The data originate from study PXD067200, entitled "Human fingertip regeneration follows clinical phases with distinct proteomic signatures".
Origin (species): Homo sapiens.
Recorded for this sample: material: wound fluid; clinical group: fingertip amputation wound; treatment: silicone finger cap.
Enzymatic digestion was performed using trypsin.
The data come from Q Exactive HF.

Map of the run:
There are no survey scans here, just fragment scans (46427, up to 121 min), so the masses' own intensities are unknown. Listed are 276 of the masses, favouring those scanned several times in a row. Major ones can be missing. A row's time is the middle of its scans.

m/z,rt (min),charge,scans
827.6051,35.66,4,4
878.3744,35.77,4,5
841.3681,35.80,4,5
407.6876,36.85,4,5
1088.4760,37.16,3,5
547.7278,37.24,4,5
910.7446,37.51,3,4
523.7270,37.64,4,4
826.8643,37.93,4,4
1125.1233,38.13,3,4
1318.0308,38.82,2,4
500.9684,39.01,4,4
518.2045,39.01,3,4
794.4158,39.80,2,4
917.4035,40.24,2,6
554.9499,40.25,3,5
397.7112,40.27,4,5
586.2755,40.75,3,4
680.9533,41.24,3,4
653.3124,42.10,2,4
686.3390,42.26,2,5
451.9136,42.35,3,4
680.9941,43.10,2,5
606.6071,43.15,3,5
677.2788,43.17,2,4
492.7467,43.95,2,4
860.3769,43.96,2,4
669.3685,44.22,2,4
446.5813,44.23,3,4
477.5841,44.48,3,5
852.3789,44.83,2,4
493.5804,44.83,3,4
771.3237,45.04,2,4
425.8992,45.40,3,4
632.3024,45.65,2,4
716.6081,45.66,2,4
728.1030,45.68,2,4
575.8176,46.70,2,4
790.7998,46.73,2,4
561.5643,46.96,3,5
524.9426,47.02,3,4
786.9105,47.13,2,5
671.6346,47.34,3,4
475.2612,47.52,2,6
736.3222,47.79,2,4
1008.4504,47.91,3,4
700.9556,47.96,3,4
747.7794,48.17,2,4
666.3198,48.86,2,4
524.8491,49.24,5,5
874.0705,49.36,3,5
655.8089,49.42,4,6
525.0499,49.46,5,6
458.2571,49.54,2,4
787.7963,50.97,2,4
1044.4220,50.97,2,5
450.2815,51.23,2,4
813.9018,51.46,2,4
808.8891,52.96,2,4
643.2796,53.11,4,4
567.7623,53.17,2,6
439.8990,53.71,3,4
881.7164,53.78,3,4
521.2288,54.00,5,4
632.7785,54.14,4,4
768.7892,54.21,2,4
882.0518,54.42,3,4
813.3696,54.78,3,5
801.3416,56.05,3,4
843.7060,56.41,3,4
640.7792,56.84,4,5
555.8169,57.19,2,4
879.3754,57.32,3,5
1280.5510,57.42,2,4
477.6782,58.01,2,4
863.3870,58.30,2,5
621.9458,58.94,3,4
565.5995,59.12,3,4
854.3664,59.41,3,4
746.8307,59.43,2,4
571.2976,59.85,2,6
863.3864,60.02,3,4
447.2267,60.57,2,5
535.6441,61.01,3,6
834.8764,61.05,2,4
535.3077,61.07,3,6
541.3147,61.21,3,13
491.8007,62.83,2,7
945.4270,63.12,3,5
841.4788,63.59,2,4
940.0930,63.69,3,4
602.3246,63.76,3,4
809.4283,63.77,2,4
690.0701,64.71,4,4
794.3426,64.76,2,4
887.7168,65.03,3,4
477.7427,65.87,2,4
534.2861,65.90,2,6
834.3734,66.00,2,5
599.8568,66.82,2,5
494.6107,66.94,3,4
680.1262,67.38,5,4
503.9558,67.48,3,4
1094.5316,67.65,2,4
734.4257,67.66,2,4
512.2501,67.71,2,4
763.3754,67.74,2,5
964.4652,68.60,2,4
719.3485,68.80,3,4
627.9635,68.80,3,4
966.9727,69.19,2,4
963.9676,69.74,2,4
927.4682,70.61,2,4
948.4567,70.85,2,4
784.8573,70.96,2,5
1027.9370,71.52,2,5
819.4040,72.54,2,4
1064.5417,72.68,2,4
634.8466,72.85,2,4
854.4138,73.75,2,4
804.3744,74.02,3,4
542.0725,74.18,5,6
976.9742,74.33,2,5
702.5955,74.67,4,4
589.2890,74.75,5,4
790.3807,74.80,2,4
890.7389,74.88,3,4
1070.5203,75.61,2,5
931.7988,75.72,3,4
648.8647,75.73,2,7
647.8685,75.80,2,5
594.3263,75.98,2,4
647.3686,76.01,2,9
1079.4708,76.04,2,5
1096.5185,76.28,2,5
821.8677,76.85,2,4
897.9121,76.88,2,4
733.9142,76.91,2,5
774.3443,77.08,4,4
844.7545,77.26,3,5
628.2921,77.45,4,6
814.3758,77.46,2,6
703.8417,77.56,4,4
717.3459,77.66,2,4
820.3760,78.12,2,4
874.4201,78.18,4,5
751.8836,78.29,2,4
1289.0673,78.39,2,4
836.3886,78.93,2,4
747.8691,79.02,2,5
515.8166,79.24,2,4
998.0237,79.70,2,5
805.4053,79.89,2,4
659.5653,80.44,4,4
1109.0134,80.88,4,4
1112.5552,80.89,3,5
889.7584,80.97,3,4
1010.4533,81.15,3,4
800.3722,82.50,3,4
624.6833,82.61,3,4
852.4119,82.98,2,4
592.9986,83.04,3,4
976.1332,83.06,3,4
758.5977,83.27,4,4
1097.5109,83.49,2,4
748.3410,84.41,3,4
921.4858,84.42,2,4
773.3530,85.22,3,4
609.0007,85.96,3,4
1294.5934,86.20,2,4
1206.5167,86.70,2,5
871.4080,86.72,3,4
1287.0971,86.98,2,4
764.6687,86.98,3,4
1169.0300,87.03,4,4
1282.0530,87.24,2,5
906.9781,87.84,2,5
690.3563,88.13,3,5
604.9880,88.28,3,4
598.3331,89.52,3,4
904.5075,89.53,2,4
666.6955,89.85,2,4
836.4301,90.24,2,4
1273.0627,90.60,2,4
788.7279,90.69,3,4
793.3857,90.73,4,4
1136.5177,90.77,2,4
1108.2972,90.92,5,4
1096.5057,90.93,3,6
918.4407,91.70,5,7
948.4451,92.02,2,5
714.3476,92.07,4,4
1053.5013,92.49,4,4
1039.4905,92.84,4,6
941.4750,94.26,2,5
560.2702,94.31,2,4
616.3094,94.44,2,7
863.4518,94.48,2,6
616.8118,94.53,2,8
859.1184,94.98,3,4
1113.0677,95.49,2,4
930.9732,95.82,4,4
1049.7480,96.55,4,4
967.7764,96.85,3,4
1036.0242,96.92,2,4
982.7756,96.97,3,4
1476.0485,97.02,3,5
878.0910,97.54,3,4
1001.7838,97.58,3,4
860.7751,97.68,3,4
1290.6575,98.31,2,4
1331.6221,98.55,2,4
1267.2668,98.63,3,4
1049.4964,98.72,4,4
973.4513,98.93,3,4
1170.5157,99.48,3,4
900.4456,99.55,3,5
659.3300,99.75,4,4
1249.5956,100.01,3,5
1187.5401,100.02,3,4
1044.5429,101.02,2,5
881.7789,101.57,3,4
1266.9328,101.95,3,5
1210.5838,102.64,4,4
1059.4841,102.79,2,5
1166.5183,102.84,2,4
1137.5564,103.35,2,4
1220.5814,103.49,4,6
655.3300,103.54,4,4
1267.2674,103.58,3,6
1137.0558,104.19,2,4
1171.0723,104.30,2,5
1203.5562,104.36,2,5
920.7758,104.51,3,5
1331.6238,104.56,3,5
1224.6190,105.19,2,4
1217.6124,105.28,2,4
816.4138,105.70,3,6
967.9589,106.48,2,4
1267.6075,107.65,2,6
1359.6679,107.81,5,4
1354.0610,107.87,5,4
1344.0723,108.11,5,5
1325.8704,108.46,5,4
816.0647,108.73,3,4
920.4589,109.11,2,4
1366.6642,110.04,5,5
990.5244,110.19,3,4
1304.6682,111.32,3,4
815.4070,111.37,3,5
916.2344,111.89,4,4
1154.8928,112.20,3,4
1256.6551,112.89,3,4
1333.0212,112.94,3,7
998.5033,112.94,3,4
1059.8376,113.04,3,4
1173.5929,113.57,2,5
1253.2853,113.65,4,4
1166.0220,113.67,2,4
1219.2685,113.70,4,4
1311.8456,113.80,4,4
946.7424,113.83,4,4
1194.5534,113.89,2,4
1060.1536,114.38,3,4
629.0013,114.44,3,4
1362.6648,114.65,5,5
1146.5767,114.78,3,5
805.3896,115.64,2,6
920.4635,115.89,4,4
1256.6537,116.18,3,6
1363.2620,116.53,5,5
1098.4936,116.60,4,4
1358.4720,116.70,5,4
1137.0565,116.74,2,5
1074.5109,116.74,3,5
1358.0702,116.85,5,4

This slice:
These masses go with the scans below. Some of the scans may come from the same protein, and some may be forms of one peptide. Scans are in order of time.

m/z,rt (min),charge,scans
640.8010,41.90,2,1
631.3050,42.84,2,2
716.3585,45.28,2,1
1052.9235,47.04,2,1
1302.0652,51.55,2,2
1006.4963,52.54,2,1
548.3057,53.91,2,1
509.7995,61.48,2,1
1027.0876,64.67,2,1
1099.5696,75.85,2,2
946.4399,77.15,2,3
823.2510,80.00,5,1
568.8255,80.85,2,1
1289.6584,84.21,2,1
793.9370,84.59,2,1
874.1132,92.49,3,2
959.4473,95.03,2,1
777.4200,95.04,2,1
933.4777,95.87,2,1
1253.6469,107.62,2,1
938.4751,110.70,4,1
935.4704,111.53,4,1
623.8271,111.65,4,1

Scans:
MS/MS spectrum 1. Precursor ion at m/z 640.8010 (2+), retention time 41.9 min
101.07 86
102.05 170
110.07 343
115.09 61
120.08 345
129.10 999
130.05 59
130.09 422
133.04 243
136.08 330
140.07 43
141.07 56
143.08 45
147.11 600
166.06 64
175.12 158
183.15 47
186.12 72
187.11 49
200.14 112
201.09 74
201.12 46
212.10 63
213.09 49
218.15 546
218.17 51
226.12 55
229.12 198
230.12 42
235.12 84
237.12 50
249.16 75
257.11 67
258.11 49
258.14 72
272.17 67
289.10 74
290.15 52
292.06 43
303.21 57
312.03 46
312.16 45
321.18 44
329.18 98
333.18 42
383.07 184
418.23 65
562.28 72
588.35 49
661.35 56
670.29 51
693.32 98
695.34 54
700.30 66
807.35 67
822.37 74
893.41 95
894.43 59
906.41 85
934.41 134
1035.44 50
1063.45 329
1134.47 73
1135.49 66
Explained peaks: y1 147.11 | y2 218.15 | b7 934.41 | b8 1063.45 | y1-H2O 129.10 | y1-NH3 130.09 | y2-H2O 200.14 | y2-NH3 201.12 | y3-H2O 329.18 | a7 906.41 | immonium Q 101.07 | immonium E 102.05 | immonium C(cam) 133.04 | immonium Y 136.08
Putative IDs:
#1 [+26.0157]-DVC[+57.0215]KNYQEAK: 30%
From: Albumin (ALB, P02769, Bos taurus), a common contaminant, if the peptide is right

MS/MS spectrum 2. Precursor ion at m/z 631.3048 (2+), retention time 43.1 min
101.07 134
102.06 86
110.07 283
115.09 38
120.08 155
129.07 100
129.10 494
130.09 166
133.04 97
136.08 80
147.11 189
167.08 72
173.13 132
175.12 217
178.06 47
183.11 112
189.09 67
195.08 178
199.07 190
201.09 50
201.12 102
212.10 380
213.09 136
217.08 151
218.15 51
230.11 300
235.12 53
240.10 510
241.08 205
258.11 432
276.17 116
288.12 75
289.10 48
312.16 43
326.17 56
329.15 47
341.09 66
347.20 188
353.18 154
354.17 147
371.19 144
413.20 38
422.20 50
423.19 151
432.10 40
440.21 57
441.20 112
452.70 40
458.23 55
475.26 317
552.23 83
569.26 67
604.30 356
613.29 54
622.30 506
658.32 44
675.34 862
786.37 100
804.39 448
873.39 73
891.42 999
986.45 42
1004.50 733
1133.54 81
Explained peaks: y1 175.12 | y2 276.17 | y3 347.20 | y4 475.26 | y5 604.30 | y6 675.34 | y7 804.39 | y8 891.42 | y9 1004.50 | y10 1133.54 | b2 258.11 | b3 371.19 | b9 986.45 | y7-H2O 786.37 | b2-H2O 240.10 | b2-NH3 241.08 | b3-H2O 353.18 | b3-NH3 354.17 | b4-H2O 440.21 | b4-NH3 441.20 | b5-H2O 569.26 | a1 101.07 | a2 230.11 | precursor-H2O++ 622.30 | int. LS-CO 173.13 | int. LS-H2O 183.11 | int. SE-CO 189.09 | int. SE-H2O 199.07 | int. EA 201.09 | int. LS 201.12 | int. SE 217.08 | int. SEA 288.12 | int. AEQ 329.15 | immonium E 102.06
Putative IDs:
#1 QELSEAEQATR: 99%
From: Complement C3 (C3, P01024)

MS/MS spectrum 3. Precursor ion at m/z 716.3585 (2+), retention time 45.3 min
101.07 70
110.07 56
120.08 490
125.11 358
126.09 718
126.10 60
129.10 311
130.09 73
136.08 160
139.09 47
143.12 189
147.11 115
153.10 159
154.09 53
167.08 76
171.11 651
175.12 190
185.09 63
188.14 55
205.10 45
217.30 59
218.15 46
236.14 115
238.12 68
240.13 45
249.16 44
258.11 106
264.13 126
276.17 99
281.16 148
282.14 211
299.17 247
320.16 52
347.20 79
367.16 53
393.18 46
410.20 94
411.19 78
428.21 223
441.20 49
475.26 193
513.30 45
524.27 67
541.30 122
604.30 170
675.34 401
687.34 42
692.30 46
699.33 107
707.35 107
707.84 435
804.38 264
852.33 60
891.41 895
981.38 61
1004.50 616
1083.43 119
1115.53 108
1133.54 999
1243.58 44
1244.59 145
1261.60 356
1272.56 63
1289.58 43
Compared with scan 2, this peptide measures about 170.11 Da heavier. The peaks in common include scan 2's y3, y4, y5, y6, y7, y8, y9 and y10. Moved by the same mass: that scan's b2 to 428.21 (b3 here), b3 to 541.30 (b4 here).
Explained peaks: y1 175.12 | y2 276.17 | y3 347.20 | y4 475.26 | y5 604.30 | y6 675.34 | y7 804.38 | y8 891.41 | y9 1004.50 | y10 1133.54 | y11 1261.60 | b1 171.11 | b2 299.17 | b3 428.21 | b4 541.30 | y10-H2O 1115.53 | y11-H2O 1243.58 | b2-H2O 281.16 | b2-NH3 282.14 | b3-H2O 410.20 | b3-NH3 411.19 | b4-NH3 524.27 | a1 143.12 | a4 513.30 | precursor-H2O++ 707.35 | precursor-NH3++ 707.84 | int. QE 258.11 | immonium Q 101.07
Putative IDs:
#1 [+42.0106]-KQELSEAEQATR: 90%
From: Complement C3 (C3, P01024)

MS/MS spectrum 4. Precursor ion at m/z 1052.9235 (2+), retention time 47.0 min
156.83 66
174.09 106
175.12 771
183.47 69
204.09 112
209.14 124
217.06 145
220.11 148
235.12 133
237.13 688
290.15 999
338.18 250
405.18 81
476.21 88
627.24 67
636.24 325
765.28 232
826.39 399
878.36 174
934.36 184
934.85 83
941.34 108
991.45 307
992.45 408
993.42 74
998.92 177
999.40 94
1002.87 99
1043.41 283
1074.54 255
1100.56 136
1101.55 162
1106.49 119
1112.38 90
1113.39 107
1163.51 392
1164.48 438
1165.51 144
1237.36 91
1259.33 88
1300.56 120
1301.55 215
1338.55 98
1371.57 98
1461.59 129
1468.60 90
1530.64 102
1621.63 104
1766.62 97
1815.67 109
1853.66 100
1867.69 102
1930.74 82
Explained peaks: y1 175.12 | y2 290.15 | y3 405.18 | y4 476.21 | y5 636.24 | y6 765.28 | y7 878.36 | y8 991.45 | y9 1106.49 | y10 1163.51 | y11 1300.56 | y15++ 934.85 | b2 237.13 | b15 1815.67 | b16 1930.74 | b5-H2O 627.24 | a2 209.14
Putative IDs:
#1 VHKEC[+47.9847]C[+57.0215]HGDLLEC[+57.0215]ADDR: 85%
From: Albumin (ALB, P02769, Bos taurus), a common contaminant

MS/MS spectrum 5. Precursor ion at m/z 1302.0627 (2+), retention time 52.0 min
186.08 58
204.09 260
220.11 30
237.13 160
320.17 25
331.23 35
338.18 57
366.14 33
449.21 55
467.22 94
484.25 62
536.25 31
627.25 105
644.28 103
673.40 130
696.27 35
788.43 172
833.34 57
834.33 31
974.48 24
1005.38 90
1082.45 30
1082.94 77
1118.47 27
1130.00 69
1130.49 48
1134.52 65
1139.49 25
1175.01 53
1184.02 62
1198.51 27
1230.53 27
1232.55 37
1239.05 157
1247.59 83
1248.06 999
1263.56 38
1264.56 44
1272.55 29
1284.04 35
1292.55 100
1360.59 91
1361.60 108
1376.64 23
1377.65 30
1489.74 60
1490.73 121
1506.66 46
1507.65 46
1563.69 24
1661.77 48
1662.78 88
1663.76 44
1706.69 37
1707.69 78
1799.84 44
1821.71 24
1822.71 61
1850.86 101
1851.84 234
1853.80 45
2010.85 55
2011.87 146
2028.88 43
Explained peaks: y3 331.23 | y6 673.40 | y7 788.43 | y9 974.48 | y10 1134.52 | y11 1263.56 | y12 1376.64 | y13 1489.74 | y15 1661.77 | b2 237.13 | y20-H2O++ 1175.01 | b5-H2O 627.25 | y11 M+1 1264.56 | y12 M+1 1377.65 | y15 M+1 1662.78
Putative IDs:
#1 VHKEC[+47.9847]C[+57.0215]HGDLLEC[+57.0215]ADDRADLAK: 35%
From: Albumin (ALB, P02769, Bos taurus), a common contaminant, if the peptide is right

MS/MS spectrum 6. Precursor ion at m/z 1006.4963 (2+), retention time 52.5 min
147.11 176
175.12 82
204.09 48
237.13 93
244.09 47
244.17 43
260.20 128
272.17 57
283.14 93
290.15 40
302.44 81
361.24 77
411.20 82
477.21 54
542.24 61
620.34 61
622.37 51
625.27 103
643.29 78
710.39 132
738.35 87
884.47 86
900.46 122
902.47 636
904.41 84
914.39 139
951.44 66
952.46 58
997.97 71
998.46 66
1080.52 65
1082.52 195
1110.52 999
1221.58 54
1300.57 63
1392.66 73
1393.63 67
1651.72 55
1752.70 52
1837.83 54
Explained peaks: y1 147.11 | y2 260.20 | y3 361.24 | y5 620.34 | y8 902.47 | b8 914.39 | b10 1110.52 | b13 1392.66 | b15 1651.72 | y8-H2O 884.47 | a10 1082.52 | precursor-NH3++ 997.97 | int. PGQ 283.14 | int. PGQQ 411.20 | int. PGQQM 542.24
Putative IDs:
#1 [+26.0157]-SGQSEDRQPVPGQQMTLK: 30%
From: Complement C3 (C3, P01024), if the peptide is right

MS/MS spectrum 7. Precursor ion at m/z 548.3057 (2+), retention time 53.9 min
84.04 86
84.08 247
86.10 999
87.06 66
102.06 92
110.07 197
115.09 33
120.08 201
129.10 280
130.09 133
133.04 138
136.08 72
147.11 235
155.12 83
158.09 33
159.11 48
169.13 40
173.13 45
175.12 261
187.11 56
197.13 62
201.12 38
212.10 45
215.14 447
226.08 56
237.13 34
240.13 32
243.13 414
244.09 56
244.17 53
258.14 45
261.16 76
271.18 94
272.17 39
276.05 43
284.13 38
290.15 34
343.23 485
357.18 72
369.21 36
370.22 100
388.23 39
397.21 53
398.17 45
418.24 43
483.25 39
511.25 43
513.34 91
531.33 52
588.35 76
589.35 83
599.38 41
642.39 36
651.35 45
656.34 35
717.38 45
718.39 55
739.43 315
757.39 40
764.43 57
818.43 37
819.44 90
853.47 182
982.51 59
Explained peaks: y1 147.11 | y3 343.23 | y5 513.34 | y7 739.43 | y7++ 370.22 | y8 853.47 | y9 982.51 | b2 243.13 | b3 357.18 | y1-H2O 129.10 | y1-NH3 130.09 | y8-H2O++ 418.24 | y9-NH3++ 483.25 | a2 215.14 | int. PV-CO 169.13 | int. PV 197.13 | int. NP 212.10 | int. EN-H2O 226.08 | int. EN 244.09 | int. PEG 284.13 | int. PEGI 397.21 | int. NPEG 398.17 | immonium E-H2O 84.04 | immonium K-NH3 84.08 | immonium L/I 86.10 | immonium N 87.06 | immonium E 102.06
Putative IDs:
#1 IENPEGIPVK: 99%
From: Complement C3 (C3, P01024)

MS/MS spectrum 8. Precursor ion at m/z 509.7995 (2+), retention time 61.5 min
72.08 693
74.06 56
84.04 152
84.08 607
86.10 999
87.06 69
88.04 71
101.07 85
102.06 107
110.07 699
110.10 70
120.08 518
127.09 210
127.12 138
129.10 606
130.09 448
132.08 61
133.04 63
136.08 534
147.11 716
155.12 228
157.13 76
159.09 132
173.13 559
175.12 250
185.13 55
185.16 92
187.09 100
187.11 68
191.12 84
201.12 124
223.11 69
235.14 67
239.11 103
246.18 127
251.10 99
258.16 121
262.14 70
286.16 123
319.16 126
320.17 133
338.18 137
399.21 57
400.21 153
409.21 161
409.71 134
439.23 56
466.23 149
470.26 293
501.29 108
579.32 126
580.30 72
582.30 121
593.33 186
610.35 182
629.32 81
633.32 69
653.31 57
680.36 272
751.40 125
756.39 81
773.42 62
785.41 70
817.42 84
Explained peaks: y1 147.11 | y2 246.18 | y6 751.40 | b1 155.12 | b5 610.35 | b6 773.42 | y1-H2O 129.10 | y1-NH3 130.09 | b5-NH3 593.33 | b6-NH3 756.39 | a1 127.12 | precursor-NH3++ 501.29 | immonium V 72.08 | immonium K-NH3 84.08 | immonium L/I 86.10 | immonium N 87.06 | immonium D 88.04 | immonium Y 136.08
Putative IDs:
#1 [+26.0157]-KLINDYVK: 85%
From: Alpha-1-antichymotrypsin (SERPINA3, P01011)

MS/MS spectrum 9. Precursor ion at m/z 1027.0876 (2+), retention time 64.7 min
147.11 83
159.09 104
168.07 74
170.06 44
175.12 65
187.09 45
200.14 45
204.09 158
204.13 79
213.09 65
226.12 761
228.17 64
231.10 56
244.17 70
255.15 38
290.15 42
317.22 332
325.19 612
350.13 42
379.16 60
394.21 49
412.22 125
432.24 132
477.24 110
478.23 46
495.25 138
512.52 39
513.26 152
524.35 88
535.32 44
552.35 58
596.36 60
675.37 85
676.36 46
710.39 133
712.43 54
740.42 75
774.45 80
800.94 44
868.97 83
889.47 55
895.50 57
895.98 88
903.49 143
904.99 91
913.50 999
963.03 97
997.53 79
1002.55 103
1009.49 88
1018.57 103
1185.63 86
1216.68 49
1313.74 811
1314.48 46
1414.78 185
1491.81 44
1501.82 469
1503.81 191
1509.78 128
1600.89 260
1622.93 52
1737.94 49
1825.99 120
Explained peaks: y1 147.11 | y2 204.13 | y3 317.22 | y4 432.24 | y6 675.37 | y7 774.45 | y8 903.49 | y9 1002.55 | y11 1216.68 | y12 1313.74 | y13 1414.78 | y14 1501.82 | y15 1600.89 | y15++ 800.94 | y17 1825.99 | y17++ 913.50 | y18++ 963.03 | b2 228.17 | b5 552.35 | b7 740.42 | b16++ 868.97 | y17-NH3++ 904.99 | b5-NH3 535.32 | a5 524.35 | a7 712.43 | precursor-NH3++ 1018.57 | int. PQ 226.12 | int. VPQ 325.19 | int. PQVS 412.22 | int. PQVST 513.26
Putative IDs:
#1 KVPQVSTPTLVEVSRS[+27.9949]LGK: 70%
#2 KVPQVSTPTLVEVS[+27.9949]RSLGK: 20%
From: Albumin (ALB, P02769, Bos taurus), a common contaminant

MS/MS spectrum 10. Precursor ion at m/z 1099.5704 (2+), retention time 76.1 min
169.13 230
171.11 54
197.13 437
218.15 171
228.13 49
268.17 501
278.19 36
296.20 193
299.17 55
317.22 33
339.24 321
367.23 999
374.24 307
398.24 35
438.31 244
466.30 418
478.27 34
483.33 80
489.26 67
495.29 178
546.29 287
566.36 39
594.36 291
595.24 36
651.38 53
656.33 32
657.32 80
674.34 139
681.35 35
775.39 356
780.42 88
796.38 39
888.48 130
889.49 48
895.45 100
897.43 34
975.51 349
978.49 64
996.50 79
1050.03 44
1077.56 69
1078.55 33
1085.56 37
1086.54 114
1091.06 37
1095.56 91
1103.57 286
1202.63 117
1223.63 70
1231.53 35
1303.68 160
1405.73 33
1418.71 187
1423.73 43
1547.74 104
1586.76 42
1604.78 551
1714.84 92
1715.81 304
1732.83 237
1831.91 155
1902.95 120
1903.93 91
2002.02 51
Explained peaks: y2 218.15 | y3 317.22 | y4 374.24 | y5 489.26 | y6 546.29 | y7 674.34 | y8 775.39 | y9 888.48 | y10 975.51 | y11 1103.57 | y12 1202.63 | y13 1303.68 | y14 1418.71 | y15 1547.74 | y16 1604.78 | y17 1732.83 | y18 1831.91 | y19 1902.95 | y20 2002.02 | y21++ 1050.03 | b2 197.13 | b3 296.20 | b4 367.23 | b5 466.30 | b6 594.36 | b7 651.38 | b8 780.42 | b9 895.45 | b10 996.50 | b11 1095.56 | b12 1223.63 | y7-H2O 656.33 | y7-NH3 657.32 | y11-H2O 1085.56 | y11-NH3 1086.54 | y16-H2O 1586.76 | y17-H2O 1714.84 | y17-NH3 1715.81 | b3-H2O 278.19 | b10-H2O 978.49 | b11-H2O 1077.56 | b11-NH3 1078.55 | b14-H2O 1405.73 | a2 169.13 | a4 339.24 | a5 438.31 | a6 566.36 | precursor-NH3++ 1091.06 | int. VA 171.11 | int. VQ 228.13 | int. PVA 268.17 | int. AVQ 299.17 | int. VAVQ 398.24 | int. PVAVQ 495.29
Putative IDs:
#1 VPVAVQGEDTVQSLTQGDGVAK: 99%
From: Complement C3 (C3, P01024)

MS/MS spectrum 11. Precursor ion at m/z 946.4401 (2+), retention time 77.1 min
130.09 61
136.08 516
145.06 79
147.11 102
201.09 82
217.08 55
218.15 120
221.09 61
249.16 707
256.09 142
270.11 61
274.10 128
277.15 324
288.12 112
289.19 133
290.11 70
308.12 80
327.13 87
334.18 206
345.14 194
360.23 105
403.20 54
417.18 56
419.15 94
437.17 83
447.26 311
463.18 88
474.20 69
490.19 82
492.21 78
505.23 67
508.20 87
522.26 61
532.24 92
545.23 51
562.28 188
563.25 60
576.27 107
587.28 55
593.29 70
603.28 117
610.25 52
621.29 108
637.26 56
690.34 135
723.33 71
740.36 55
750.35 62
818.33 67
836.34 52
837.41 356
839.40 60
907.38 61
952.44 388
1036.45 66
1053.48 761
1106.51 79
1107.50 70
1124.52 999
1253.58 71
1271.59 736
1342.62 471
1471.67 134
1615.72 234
Explained peaks: y1 147.11 | y2 218.15 | y3 289.19 | y4 360.23 | y5 447.26 | y6 562.28 | y7 690.34 | y8 837.41 | y9 952.44 | y10 1053.48 | y11 1124.52 | y12 1271.59 | y13 1342.62 | y14 1471.67 | y16 1615.72 | b2 277.15 | b3 334.18 | b6 621.29 | y1-NH3 130.09 | y10-NH3 1036.45 | y11-H2O 1106.51 | y11-NH3 1107.50 | y12-H2O 1253.58 | b4-H2O 403.20 | b5-H2O 532.24 | b6-H2O 603.28 | b7-H2O 750.35 | a2 249.16 | a6 593.29 | int. GS 145.06 | int. EA 201.09 | int. SE 217.08 | int. YG 221.09 | int. GSE-H2O 256.09 | int. SEA-H2O 270.11 | int. GSE 274.10 | int. SEA 288.12 | int. YGS-H2O 290.11 | int. YGS 308.12 | int. GSEA 345.14 | int. YGSE 437.17 | int. TDFQ 492.21 | immonium Y 136.08
Putative IDs:
#1 LYGSEAFATDFQDSAAAK: 99%
From: Alpha-1-antichymotrypsin (SERPINA3, P01011)

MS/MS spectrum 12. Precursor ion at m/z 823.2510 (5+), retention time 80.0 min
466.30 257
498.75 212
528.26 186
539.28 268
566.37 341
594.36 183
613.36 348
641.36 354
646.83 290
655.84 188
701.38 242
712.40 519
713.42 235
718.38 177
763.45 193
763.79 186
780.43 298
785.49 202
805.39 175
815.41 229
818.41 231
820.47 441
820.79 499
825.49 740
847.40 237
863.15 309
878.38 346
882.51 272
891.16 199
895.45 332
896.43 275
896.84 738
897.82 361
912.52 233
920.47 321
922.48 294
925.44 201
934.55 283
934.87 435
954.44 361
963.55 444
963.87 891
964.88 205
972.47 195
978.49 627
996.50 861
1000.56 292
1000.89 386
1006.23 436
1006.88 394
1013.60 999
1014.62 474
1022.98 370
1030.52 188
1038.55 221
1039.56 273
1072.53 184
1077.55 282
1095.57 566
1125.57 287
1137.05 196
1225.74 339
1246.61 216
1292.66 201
Explained peaks: y7 785.49 | y11 1225.74 | y11++ 613.36 | y21+++ 763.45 | y23+++ 820.79 | y26+++ 934.87 | y27+++ 963.87 | b5 466.30 | b6 594.36 | b8 780.43 | b9 895.45 | b10 996.50 | b11 1095.57 | b10-H2O 978.49 | b11-H2O 1077.55 | b13-H2O 1292.66 | a6 566.37
Putative IDs:
#1 VPVAVQGEDTVQSLTQGDGVAK[+42.0470]LSINTHPSQKPLSITVR: 30%
From: Complement C3 (C3, P01024), if the peptide is right

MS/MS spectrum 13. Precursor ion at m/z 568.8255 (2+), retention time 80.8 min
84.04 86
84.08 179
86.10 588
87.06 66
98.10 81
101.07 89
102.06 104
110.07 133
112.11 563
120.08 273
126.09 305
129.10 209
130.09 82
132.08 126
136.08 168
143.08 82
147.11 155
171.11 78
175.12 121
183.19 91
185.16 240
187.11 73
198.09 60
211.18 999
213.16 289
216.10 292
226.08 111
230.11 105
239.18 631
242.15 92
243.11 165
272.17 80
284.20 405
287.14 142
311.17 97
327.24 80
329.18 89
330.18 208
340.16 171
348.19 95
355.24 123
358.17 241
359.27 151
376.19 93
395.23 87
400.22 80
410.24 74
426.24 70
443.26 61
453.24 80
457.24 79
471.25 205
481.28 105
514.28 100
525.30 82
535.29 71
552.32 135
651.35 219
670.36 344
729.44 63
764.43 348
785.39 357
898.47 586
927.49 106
Explained peaks: y1 175.12 | y2 272.17 | y4 514.28 | y6 670.36 | y7 785.39 | y8 898.47 | b1 126.09 | b2 239.18 | a1 98.10 | a2 211.18 | int. QNP 340.16 | immonium Q-NH3 84.04 | immonium L/I 86.10 | immonium N 87.06 | immonium Q 101.07
Putative IDs:
#1 [+26.0157]-VLLDGVQNPR: 80%
From: Complement C3 (C3, P01024), if the peptide is right

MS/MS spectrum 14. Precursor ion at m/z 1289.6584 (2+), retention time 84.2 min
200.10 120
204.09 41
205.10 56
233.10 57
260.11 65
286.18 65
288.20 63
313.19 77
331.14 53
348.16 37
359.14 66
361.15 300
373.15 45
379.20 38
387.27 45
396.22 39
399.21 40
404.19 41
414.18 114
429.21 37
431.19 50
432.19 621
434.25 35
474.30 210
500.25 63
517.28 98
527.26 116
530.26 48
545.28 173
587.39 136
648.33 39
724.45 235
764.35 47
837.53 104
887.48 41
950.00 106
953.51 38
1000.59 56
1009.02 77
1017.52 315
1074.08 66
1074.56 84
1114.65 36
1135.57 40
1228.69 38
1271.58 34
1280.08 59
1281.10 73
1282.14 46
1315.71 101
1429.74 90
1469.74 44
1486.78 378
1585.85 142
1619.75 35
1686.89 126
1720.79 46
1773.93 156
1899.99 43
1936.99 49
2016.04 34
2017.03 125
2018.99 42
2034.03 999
Explained peaks: y2 288.20 | y3 387.27 | y4 474.30 | y5 587.39 | y6 724.45 | y7 837.53 | y8 1000.59 | y10 1228.69 | y11 1315.71 | y12 1429.74 | y13 1486.78 | y14 1585.85 | y15 1686.89 | y16 1773.93 | y17 1936.99 | y18 2034.03 | y18++ 1017.52 | y19++ 1074.08 | b2 233.10 | b3 361.15 | b4 432.19 | b5 545.28 | y13-NH3 1469.74 | y18-H2O 2016.04 | y18-NH3 2017.03 | y18-NH3++ 1009.02 | b4-H2O 414.18 | b5-H2O 527.26 | a2 205.10 | a4 404.19 | a5 517.28 | int. QA 200.10 | int. MQ 260.11 | int. QAL 313.19 | int. MQA 331.14 | int. PYS 348.16
Putative IDs:
#1 TMQALPYSTVGNSNNYLHLSVLR: 99%
From: Complement C3 (C3, P01024)

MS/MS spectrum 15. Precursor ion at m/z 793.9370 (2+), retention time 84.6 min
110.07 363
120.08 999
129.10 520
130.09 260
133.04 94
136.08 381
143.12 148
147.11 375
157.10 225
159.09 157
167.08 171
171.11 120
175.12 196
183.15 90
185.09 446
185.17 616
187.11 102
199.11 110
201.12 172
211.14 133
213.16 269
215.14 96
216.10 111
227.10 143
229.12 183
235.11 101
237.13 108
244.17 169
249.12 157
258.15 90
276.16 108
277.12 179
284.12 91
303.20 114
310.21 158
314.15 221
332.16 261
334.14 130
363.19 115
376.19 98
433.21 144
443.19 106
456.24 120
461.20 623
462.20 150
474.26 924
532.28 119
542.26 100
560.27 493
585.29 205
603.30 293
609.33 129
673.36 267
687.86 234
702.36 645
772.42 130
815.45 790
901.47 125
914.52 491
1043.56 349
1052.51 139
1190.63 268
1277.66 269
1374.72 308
Explained peaks: y1 147.11 | y2 276.16 | y4 474.26 | y5 603.30 | y6 702.36 | y7 815.45 | y8 914.52 | y9 1043.56 | y10 1190.63 | y11 1277.66 | y12 1374.72 | y12++ 687.86 | b2 213.16 | b3 310.21 | b6 673.36 | b7 772.42 | y1-H2O 129.10 | y1-NH3 130.09 | y2-H2O 258.15 | y4-H2O 456.24 | y5-H2O 585.29 | a2 185.17 | int. PS-CO 157.10 | int. PS-H2O 167.08 | int. PT-CO 171.11 | int. LP-CO 183.15 | int. PS 185.09 | int. PT 199.11 | int. EV-CO 201.12 | int. LP 211.14 | int. EP 227.10 | int. EV 229.12 | int. SF 235.11 | int. FE-CO 249.12 | int. FE 277.12 | int. PSF-H2O 314.15 | int. PSF 332.16 | int. FEV 376.19 | int. PSFE 461.20 | int. PSFEV 560.27 | immonium F 120.08
Putative IDs:
#1 VLPSFEVIVEPTEK: 99%
From: Complement C3 (C3, P01024)

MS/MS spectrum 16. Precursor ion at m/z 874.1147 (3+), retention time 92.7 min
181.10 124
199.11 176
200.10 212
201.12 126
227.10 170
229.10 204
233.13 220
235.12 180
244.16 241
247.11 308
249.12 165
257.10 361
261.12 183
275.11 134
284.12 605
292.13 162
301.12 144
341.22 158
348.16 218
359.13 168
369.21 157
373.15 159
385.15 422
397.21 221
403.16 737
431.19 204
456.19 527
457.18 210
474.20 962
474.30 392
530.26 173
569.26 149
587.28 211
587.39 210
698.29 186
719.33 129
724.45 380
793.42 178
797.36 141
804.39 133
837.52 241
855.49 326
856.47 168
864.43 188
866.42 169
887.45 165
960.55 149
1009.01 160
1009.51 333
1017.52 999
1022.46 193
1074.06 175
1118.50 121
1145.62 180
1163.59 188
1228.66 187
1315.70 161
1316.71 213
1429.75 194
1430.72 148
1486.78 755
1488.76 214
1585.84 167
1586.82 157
Compared with scan 14, this peptide measures about 42.02 Da heavier. Shared peaks include that scan's y6, y7, y11, y12, y13, y14, y18++ and y19++. Shifted by that mass: that scan's b3 to 403.16, b4 to 474.20, b5 to 587.28.
Explained peaks: y4 474.30 | y5 587.39 | y6 724.45 | y7 837.52 | y10 1228.66 | y11 1315.70 | y12 1429.75 | y13 1486.78 | y14 1585.84 | y14++ 793.42 | y16++ 887.45 | y18++ 1017.52 | y19++ 1074.06 | b2 275.11 | b3 403.16 | b4 474.20 | b5 587.28 | y18-NH3++ 1009.01 | b2-H2O 257.10 | b3-H2O 385.15 | b4-H2O 456.19 | b4-NH3 457.18 | a2 247.11 | int. QA 200.10 | int. TV 201.12 | int. PY-CO 233.13 | int. PY 261.12 | y18-NH3++ M+1 1009.51 | y11 M+1 1316.71
Putative IDs:
#1 [+26.0157]-TM[+15.9949]QALPYSTVGNSNNYLHLSVLR: 85%
From: Complement C3 (C3, P01024)

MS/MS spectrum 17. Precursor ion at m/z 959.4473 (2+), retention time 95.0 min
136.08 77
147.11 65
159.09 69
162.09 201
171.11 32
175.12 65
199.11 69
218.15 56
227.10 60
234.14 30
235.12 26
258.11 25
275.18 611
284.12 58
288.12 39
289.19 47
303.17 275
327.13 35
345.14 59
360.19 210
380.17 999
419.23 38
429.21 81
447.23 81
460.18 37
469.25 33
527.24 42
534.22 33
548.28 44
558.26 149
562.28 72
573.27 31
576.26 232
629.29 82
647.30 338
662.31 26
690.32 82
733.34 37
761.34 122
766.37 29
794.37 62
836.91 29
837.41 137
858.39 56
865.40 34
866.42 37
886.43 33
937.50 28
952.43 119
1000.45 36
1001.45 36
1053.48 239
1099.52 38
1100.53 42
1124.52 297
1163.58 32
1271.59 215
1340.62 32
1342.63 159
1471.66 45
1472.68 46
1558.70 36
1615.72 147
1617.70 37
Relative to scan 11, this peptide measures about 26.01 Da heavier. The peaks in common include scan 11's y6, y8, y9, y10, y11, y12, y13 and y16. Shifted by that mass: that scan's b2 to 303.17, b3 to 360.19, b6 to 647.30.
Explained peaks: y1 147.11 | y2 218.15 | y3 289.19 | y6 562.28 | y8 837.41 | y9 952.43 | y10 1053.48 | y10++ 527.24 | y11 1124.52 | y12 1271.59 | y13 1342.63 | y16 1615.72 | b2 303.17 | b3 360.19 | b4 447.23 | b5 576.26 | b6 647.30 | b7 794.37 | b8 865.40 | b4-H2O 429.21 | b5-H2O 558.26 | b6-H2O 629.29 | a2 275.18 | a5 548.28 | a7 766.37 | int. SEA 288.12 | int. GSEA 345.14 | immonium Y 136.08
Putative IDs:
#1 [+26.0157]-LYGSEAFATDFQDSAAAK: 85%
From: Alpha-1-antichymotrypsin (SERPINA3, P01011)

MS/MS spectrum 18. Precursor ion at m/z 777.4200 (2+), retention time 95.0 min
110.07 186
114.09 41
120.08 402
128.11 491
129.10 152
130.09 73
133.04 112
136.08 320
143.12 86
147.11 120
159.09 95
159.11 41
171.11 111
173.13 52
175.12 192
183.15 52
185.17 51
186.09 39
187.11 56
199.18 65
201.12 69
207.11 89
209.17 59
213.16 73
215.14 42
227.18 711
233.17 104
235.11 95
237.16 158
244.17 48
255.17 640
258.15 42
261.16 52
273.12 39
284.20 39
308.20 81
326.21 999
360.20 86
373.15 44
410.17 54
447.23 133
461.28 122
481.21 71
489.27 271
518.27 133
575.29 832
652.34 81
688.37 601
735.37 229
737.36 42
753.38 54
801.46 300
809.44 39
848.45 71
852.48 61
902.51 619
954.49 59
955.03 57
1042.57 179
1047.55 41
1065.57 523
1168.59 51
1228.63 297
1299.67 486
Explained peaks: y1 175.12 | y3 360.20 | y4 447.23 | y5 518.27 | y6 575.29 | y7 688.37 | y8 801.46 | y9 902.51 | y10 1065.57 | y11 1228.63 | y12 1299.67 | b2 255.17 | b3 326.21 | b4 489.27 | b5 652.34 | b6 753.38 | y10-H2O 1047.55 | b2-H2O 237.16 | b3-H2O 308.20 | b6-H2O 735.37 | b7-H2O 848.45 | a1 128.11 | a2 227.18 | a4 461.28 | int. VA-CO 143.12 | int. VA 171.11 | int. GQ 186.09 | int. AY-CO 207.11 | int. TL 215.14 | int. AY 235.11 | int. LIG 284.20 | immonium Y 136.08
Putative IDs:
#1 [+42.0106]-LVAYYTLIGASGQR: 70%
From: Complement C3 (C3, P01024), if the peptide is right

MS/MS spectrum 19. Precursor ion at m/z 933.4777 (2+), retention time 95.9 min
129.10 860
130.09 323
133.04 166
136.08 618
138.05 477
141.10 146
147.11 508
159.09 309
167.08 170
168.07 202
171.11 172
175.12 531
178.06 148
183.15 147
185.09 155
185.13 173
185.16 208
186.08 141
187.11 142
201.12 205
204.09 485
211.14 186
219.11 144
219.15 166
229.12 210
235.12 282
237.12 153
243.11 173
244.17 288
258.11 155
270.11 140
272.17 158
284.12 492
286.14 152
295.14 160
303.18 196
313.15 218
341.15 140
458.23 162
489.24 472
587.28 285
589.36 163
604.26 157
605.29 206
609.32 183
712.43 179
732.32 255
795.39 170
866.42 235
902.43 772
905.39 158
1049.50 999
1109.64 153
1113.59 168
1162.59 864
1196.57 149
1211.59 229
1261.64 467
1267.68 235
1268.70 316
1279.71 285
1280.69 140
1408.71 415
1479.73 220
Explained peaks: y1 175.12 | y2 303.18 | y4 489.24 | y5 604.26 | y6 732.32 | y8 902.43 | y9 1049.50 | y10 1162.59 | y11 1261.64 | y12 1408.71 | y13 1479.73 | b2 229.12 | b3 286.14 | b6 605.29 | b6-H2O 587.28 | a2 201.12
Putative IDs:
#1 VEGTAFVIFGIQDGEQR: 99%
From: Complement C3 (C3, P01024)

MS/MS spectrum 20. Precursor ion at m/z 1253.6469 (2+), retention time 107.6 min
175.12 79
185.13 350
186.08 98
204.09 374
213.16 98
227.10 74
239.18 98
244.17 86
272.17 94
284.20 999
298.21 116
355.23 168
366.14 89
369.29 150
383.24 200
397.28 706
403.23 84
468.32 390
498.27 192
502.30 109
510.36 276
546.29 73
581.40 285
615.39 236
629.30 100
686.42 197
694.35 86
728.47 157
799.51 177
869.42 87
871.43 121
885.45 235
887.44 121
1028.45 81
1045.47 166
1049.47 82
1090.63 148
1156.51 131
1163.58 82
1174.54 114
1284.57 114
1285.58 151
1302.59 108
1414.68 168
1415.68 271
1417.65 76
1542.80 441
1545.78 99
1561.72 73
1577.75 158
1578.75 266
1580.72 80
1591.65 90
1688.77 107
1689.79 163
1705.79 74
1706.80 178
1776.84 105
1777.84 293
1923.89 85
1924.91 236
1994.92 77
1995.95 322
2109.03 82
Explained peaks: no ion series assigned
Putative IDs: unidentified

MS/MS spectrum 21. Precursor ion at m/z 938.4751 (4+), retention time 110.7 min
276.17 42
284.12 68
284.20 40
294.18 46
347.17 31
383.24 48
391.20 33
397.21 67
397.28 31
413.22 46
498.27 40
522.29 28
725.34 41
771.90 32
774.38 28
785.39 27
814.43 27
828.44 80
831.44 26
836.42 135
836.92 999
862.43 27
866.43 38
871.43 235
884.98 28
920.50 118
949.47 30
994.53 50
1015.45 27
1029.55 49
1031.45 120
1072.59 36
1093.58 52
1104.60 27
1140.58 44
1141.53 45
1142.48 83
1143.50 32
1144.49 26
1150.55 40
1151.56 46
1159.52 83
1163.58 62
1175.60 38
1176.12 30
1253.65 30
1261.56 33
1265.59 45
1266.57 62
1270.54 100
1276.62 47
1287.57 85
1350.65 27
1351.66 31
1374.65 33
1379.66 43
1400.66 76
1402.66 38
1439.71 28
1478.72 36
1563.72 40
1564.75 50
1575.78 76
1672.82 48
Explained peaks: y3 383.24 | y6 774.38 | y7 871.43 | y8 1031.45 | y9 1159.52 | y10 1287.57 | y11 1400.66 | y12 1563.72 | b2 276.17 | b3 391.20 | b20++ 1176.12 | int. VLIA 397.28
Putative IDs:
#1 FKDLGEEHFKGLVLIAFS[+27.9949]QYLQQC[+57.0215]PFDEHVK: 25%
#2 FKDLGEEHFK[+27.9949]GLVLIAFSQYLQQC[+57.0215]PFDEHVK: 5%
From: Albumin (ALB, P02769, Bos taurus), a common contaminant, if the peptide is right

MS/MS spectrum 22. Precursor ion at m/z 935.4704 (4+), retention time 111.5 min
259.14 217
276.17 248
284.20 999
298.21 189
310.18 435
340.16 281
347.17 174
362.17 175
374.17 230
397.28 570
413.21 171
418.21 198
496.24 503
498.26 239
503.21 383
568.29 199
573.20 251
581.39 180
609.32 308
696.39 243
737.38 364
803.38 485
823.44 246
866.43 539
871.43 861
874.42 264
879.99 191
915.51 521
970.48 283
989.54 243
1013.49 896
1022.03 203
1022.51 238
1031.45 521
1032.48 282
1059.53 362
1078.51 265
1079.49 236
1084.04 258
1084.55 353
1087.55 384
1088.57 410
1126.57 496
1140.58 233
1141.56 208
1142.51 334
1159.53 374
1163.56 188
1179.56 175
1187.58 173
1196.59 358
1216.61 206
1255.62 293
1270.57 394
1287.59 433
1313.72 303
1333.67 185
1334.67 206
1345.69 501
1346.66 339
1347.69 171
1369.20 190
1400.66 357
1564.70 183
Explained peaks: y7 871.43 | y8 1031.45 | y9 1159.53 | y10 1287.59 | y11 1400.66 | b2 276.17 | b19++ 1088.57 | y9-NH3 1142.51 | y10-NH3 1270.57 | b2-NH3 259.14 | b3-NH3 374.17 | b23-H2O++ 1345.69 | int. LIA 298.21 | int. VLIA 397.28
Putative IDs:
#1 FKDLGEEH[+15.9949]FKGLVLIAFSQYLQQC[+57.0215]PFDEHVK: 30%
From: Albumin (ALB, P02769, Bos taurus), a common contaminant, if the peptide is right

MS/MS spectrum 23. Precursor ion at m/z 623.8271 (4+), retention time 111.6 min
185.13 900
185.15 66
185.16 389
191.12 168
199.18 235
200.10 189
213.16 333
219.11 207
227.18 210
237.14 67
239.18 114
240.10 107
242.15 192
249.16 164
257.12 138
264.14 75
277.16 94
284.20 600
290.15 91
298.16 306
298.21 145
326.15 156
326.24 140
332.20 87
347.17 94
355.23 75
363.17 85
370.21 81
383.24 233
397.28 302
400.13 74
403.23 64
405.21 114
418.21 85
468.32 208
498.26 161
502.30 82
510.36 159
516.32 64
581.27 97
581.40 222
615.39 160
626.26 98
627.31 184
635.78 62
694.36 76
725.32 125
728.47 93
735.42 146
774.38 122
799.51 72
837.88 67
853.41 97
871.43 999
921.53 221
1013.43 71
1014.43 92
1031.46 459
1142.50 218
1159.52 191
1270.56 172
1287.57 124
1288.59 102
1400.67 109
Explained peaks: y3 383.24 | y5 627.31 | y6 774.38 | y7 871.43 | y8 1031.46 | y9 1159.52 | y10 1287.57 | y11 1400.67 | y7-H2O 853.41 | y8-NH3 1014.43 | y9-NH3 1142.50 | y10-NH3 1270.56 | y10-NH3++ 635.78 | y13-NH3++ 837.88 | int. LIA 298.21 | int. LVL 326.24 | int. IAF 332.20 | int. FSQ 363.17 | int. LQQ 370.21 | int. VLIA 397.28 | int. QYL 405.21 | int. PFDEH 626.26 | int. PFDEHV 725.32
Putative IDs:
#1 GLVLIAFSQYLQQC[+57.0215]PFDEHVK: 90%
From: Albumin (ALB, P02769, Bos taurus), a common contaminant

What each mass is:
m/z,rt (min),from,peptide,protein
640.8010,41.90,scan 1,[+26.0157]-DVC[+57.0215]KNYQEAK (only a guess),"ALB of Bos taurus, a contaminant, if the peptide is right"
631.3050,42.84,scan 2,QELSEAEQATR,C3
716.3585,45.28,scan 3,[+42.0106]-KQELSEAEQATR,C3
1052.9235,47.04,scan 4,VHKEC[+47.9847]C[+57.0215]HGDLLEC[+57.0215]ADDR,"ALB of Bos taurus, a contaminant"
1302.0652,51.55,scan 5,VHKEC[+47.9847]C[+57.0215]HGDLLEC[+57.0215]ADDRADLAK (only a guess),"ALB of Bos taurus, a contaminant, if the peptide is right"
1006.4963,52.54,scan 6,[+26.0157]-SGQSEDRQPVPGQQMTLK (only a guess),"C3, if the peptide is right"
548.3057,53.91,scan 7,IENPEGIPVK,C3
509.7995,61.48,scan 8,[+26.0157]-KLINDYVK,SERPINA3
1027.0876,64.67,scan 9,KVPQVSTPTLVEVSRS[+27.9949]LGK (site uncertain),"ALB of Bos taurus, a contaminant"
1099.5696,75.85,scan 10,VPVAVQGEDTVQSLTQGDGVAK,C3
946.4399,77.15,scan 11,LYGSEAFATDFQDSAAAK,SERPINA3
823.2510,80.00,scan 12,VPVAVQGEDTVQSLTQGDGVAK[+42.0470]LSINTHPSQKPLSITVR (only a guess),"C3, if the peptide is right"
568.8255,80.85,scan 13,[+26.0157]-VLLDGVQNPR (uncertain),"C3, if the peptide is right"
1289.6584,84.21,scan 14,TMQALPYSTVGNSNNYLHLSVLR,C3
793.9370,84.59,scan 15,VLPSFEVIVEPTEK,C3
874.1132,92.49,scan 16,[+26.0157]-TM[+15.9949]QALPYSTVGNSNNYLHLSVLR,C3
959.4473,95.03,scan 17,[+26.0157]-LYGSEAFATDFQDSAAAK,SERPINA3
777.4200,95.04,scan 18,[+42.0106]-LVAYYTLIGASGQR (uncertain),"C3, if the peptide is right"
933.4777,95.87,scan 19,VEGTAFVIFGIQDGEQR,C3
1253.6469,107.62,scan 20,no label,-
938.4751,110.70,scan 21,FKDLGEEHFKGLVLIAFS[+27.9949]QYLQQC[+57.0215]PFDEHVK (only a guess),"ALB of Bos taurus, a contaminant, if the peptide is right"
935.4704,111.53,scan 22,FKDLGEEH[+15.9949]FKGLVLIAFSQYLQQC[+57.0215]PFDEHVK (only a guess),"ALB of Bos taurus, a contaminant, if the peptide is right"
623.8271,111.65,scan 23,GLVLIAFSQYLQQC[+57.0215]PFDEHVK,"ALB of Bos taurus, a contaminant"

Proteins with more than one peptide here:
- Scans 2, 3, 7, 10, 14, 15, 16 and 19: 7 peptides of Complement C3 (C3, P01024). These scans cover residues 167-176, 228-241, 265-281, 387-408 and 428-462 of its 1663 residues. Scans 6, 12, 13 and 18 may belong here too.
- Scans 4, 9 and 23: 3 peptides of Albumin (ALB, P02769, Bos taurus), a common contaminant. These scans cover residues 45-65, 264-280 and 437-455 of its 607 residues. Scans 1, 5, 21 and 22 may belong here too.
- Scans 8, 11 and 17: 2 peptides of Alpha-1-antichymotrypsin (SERPINA3, P01011). These scans cover residues 160-185 of its 423 residues.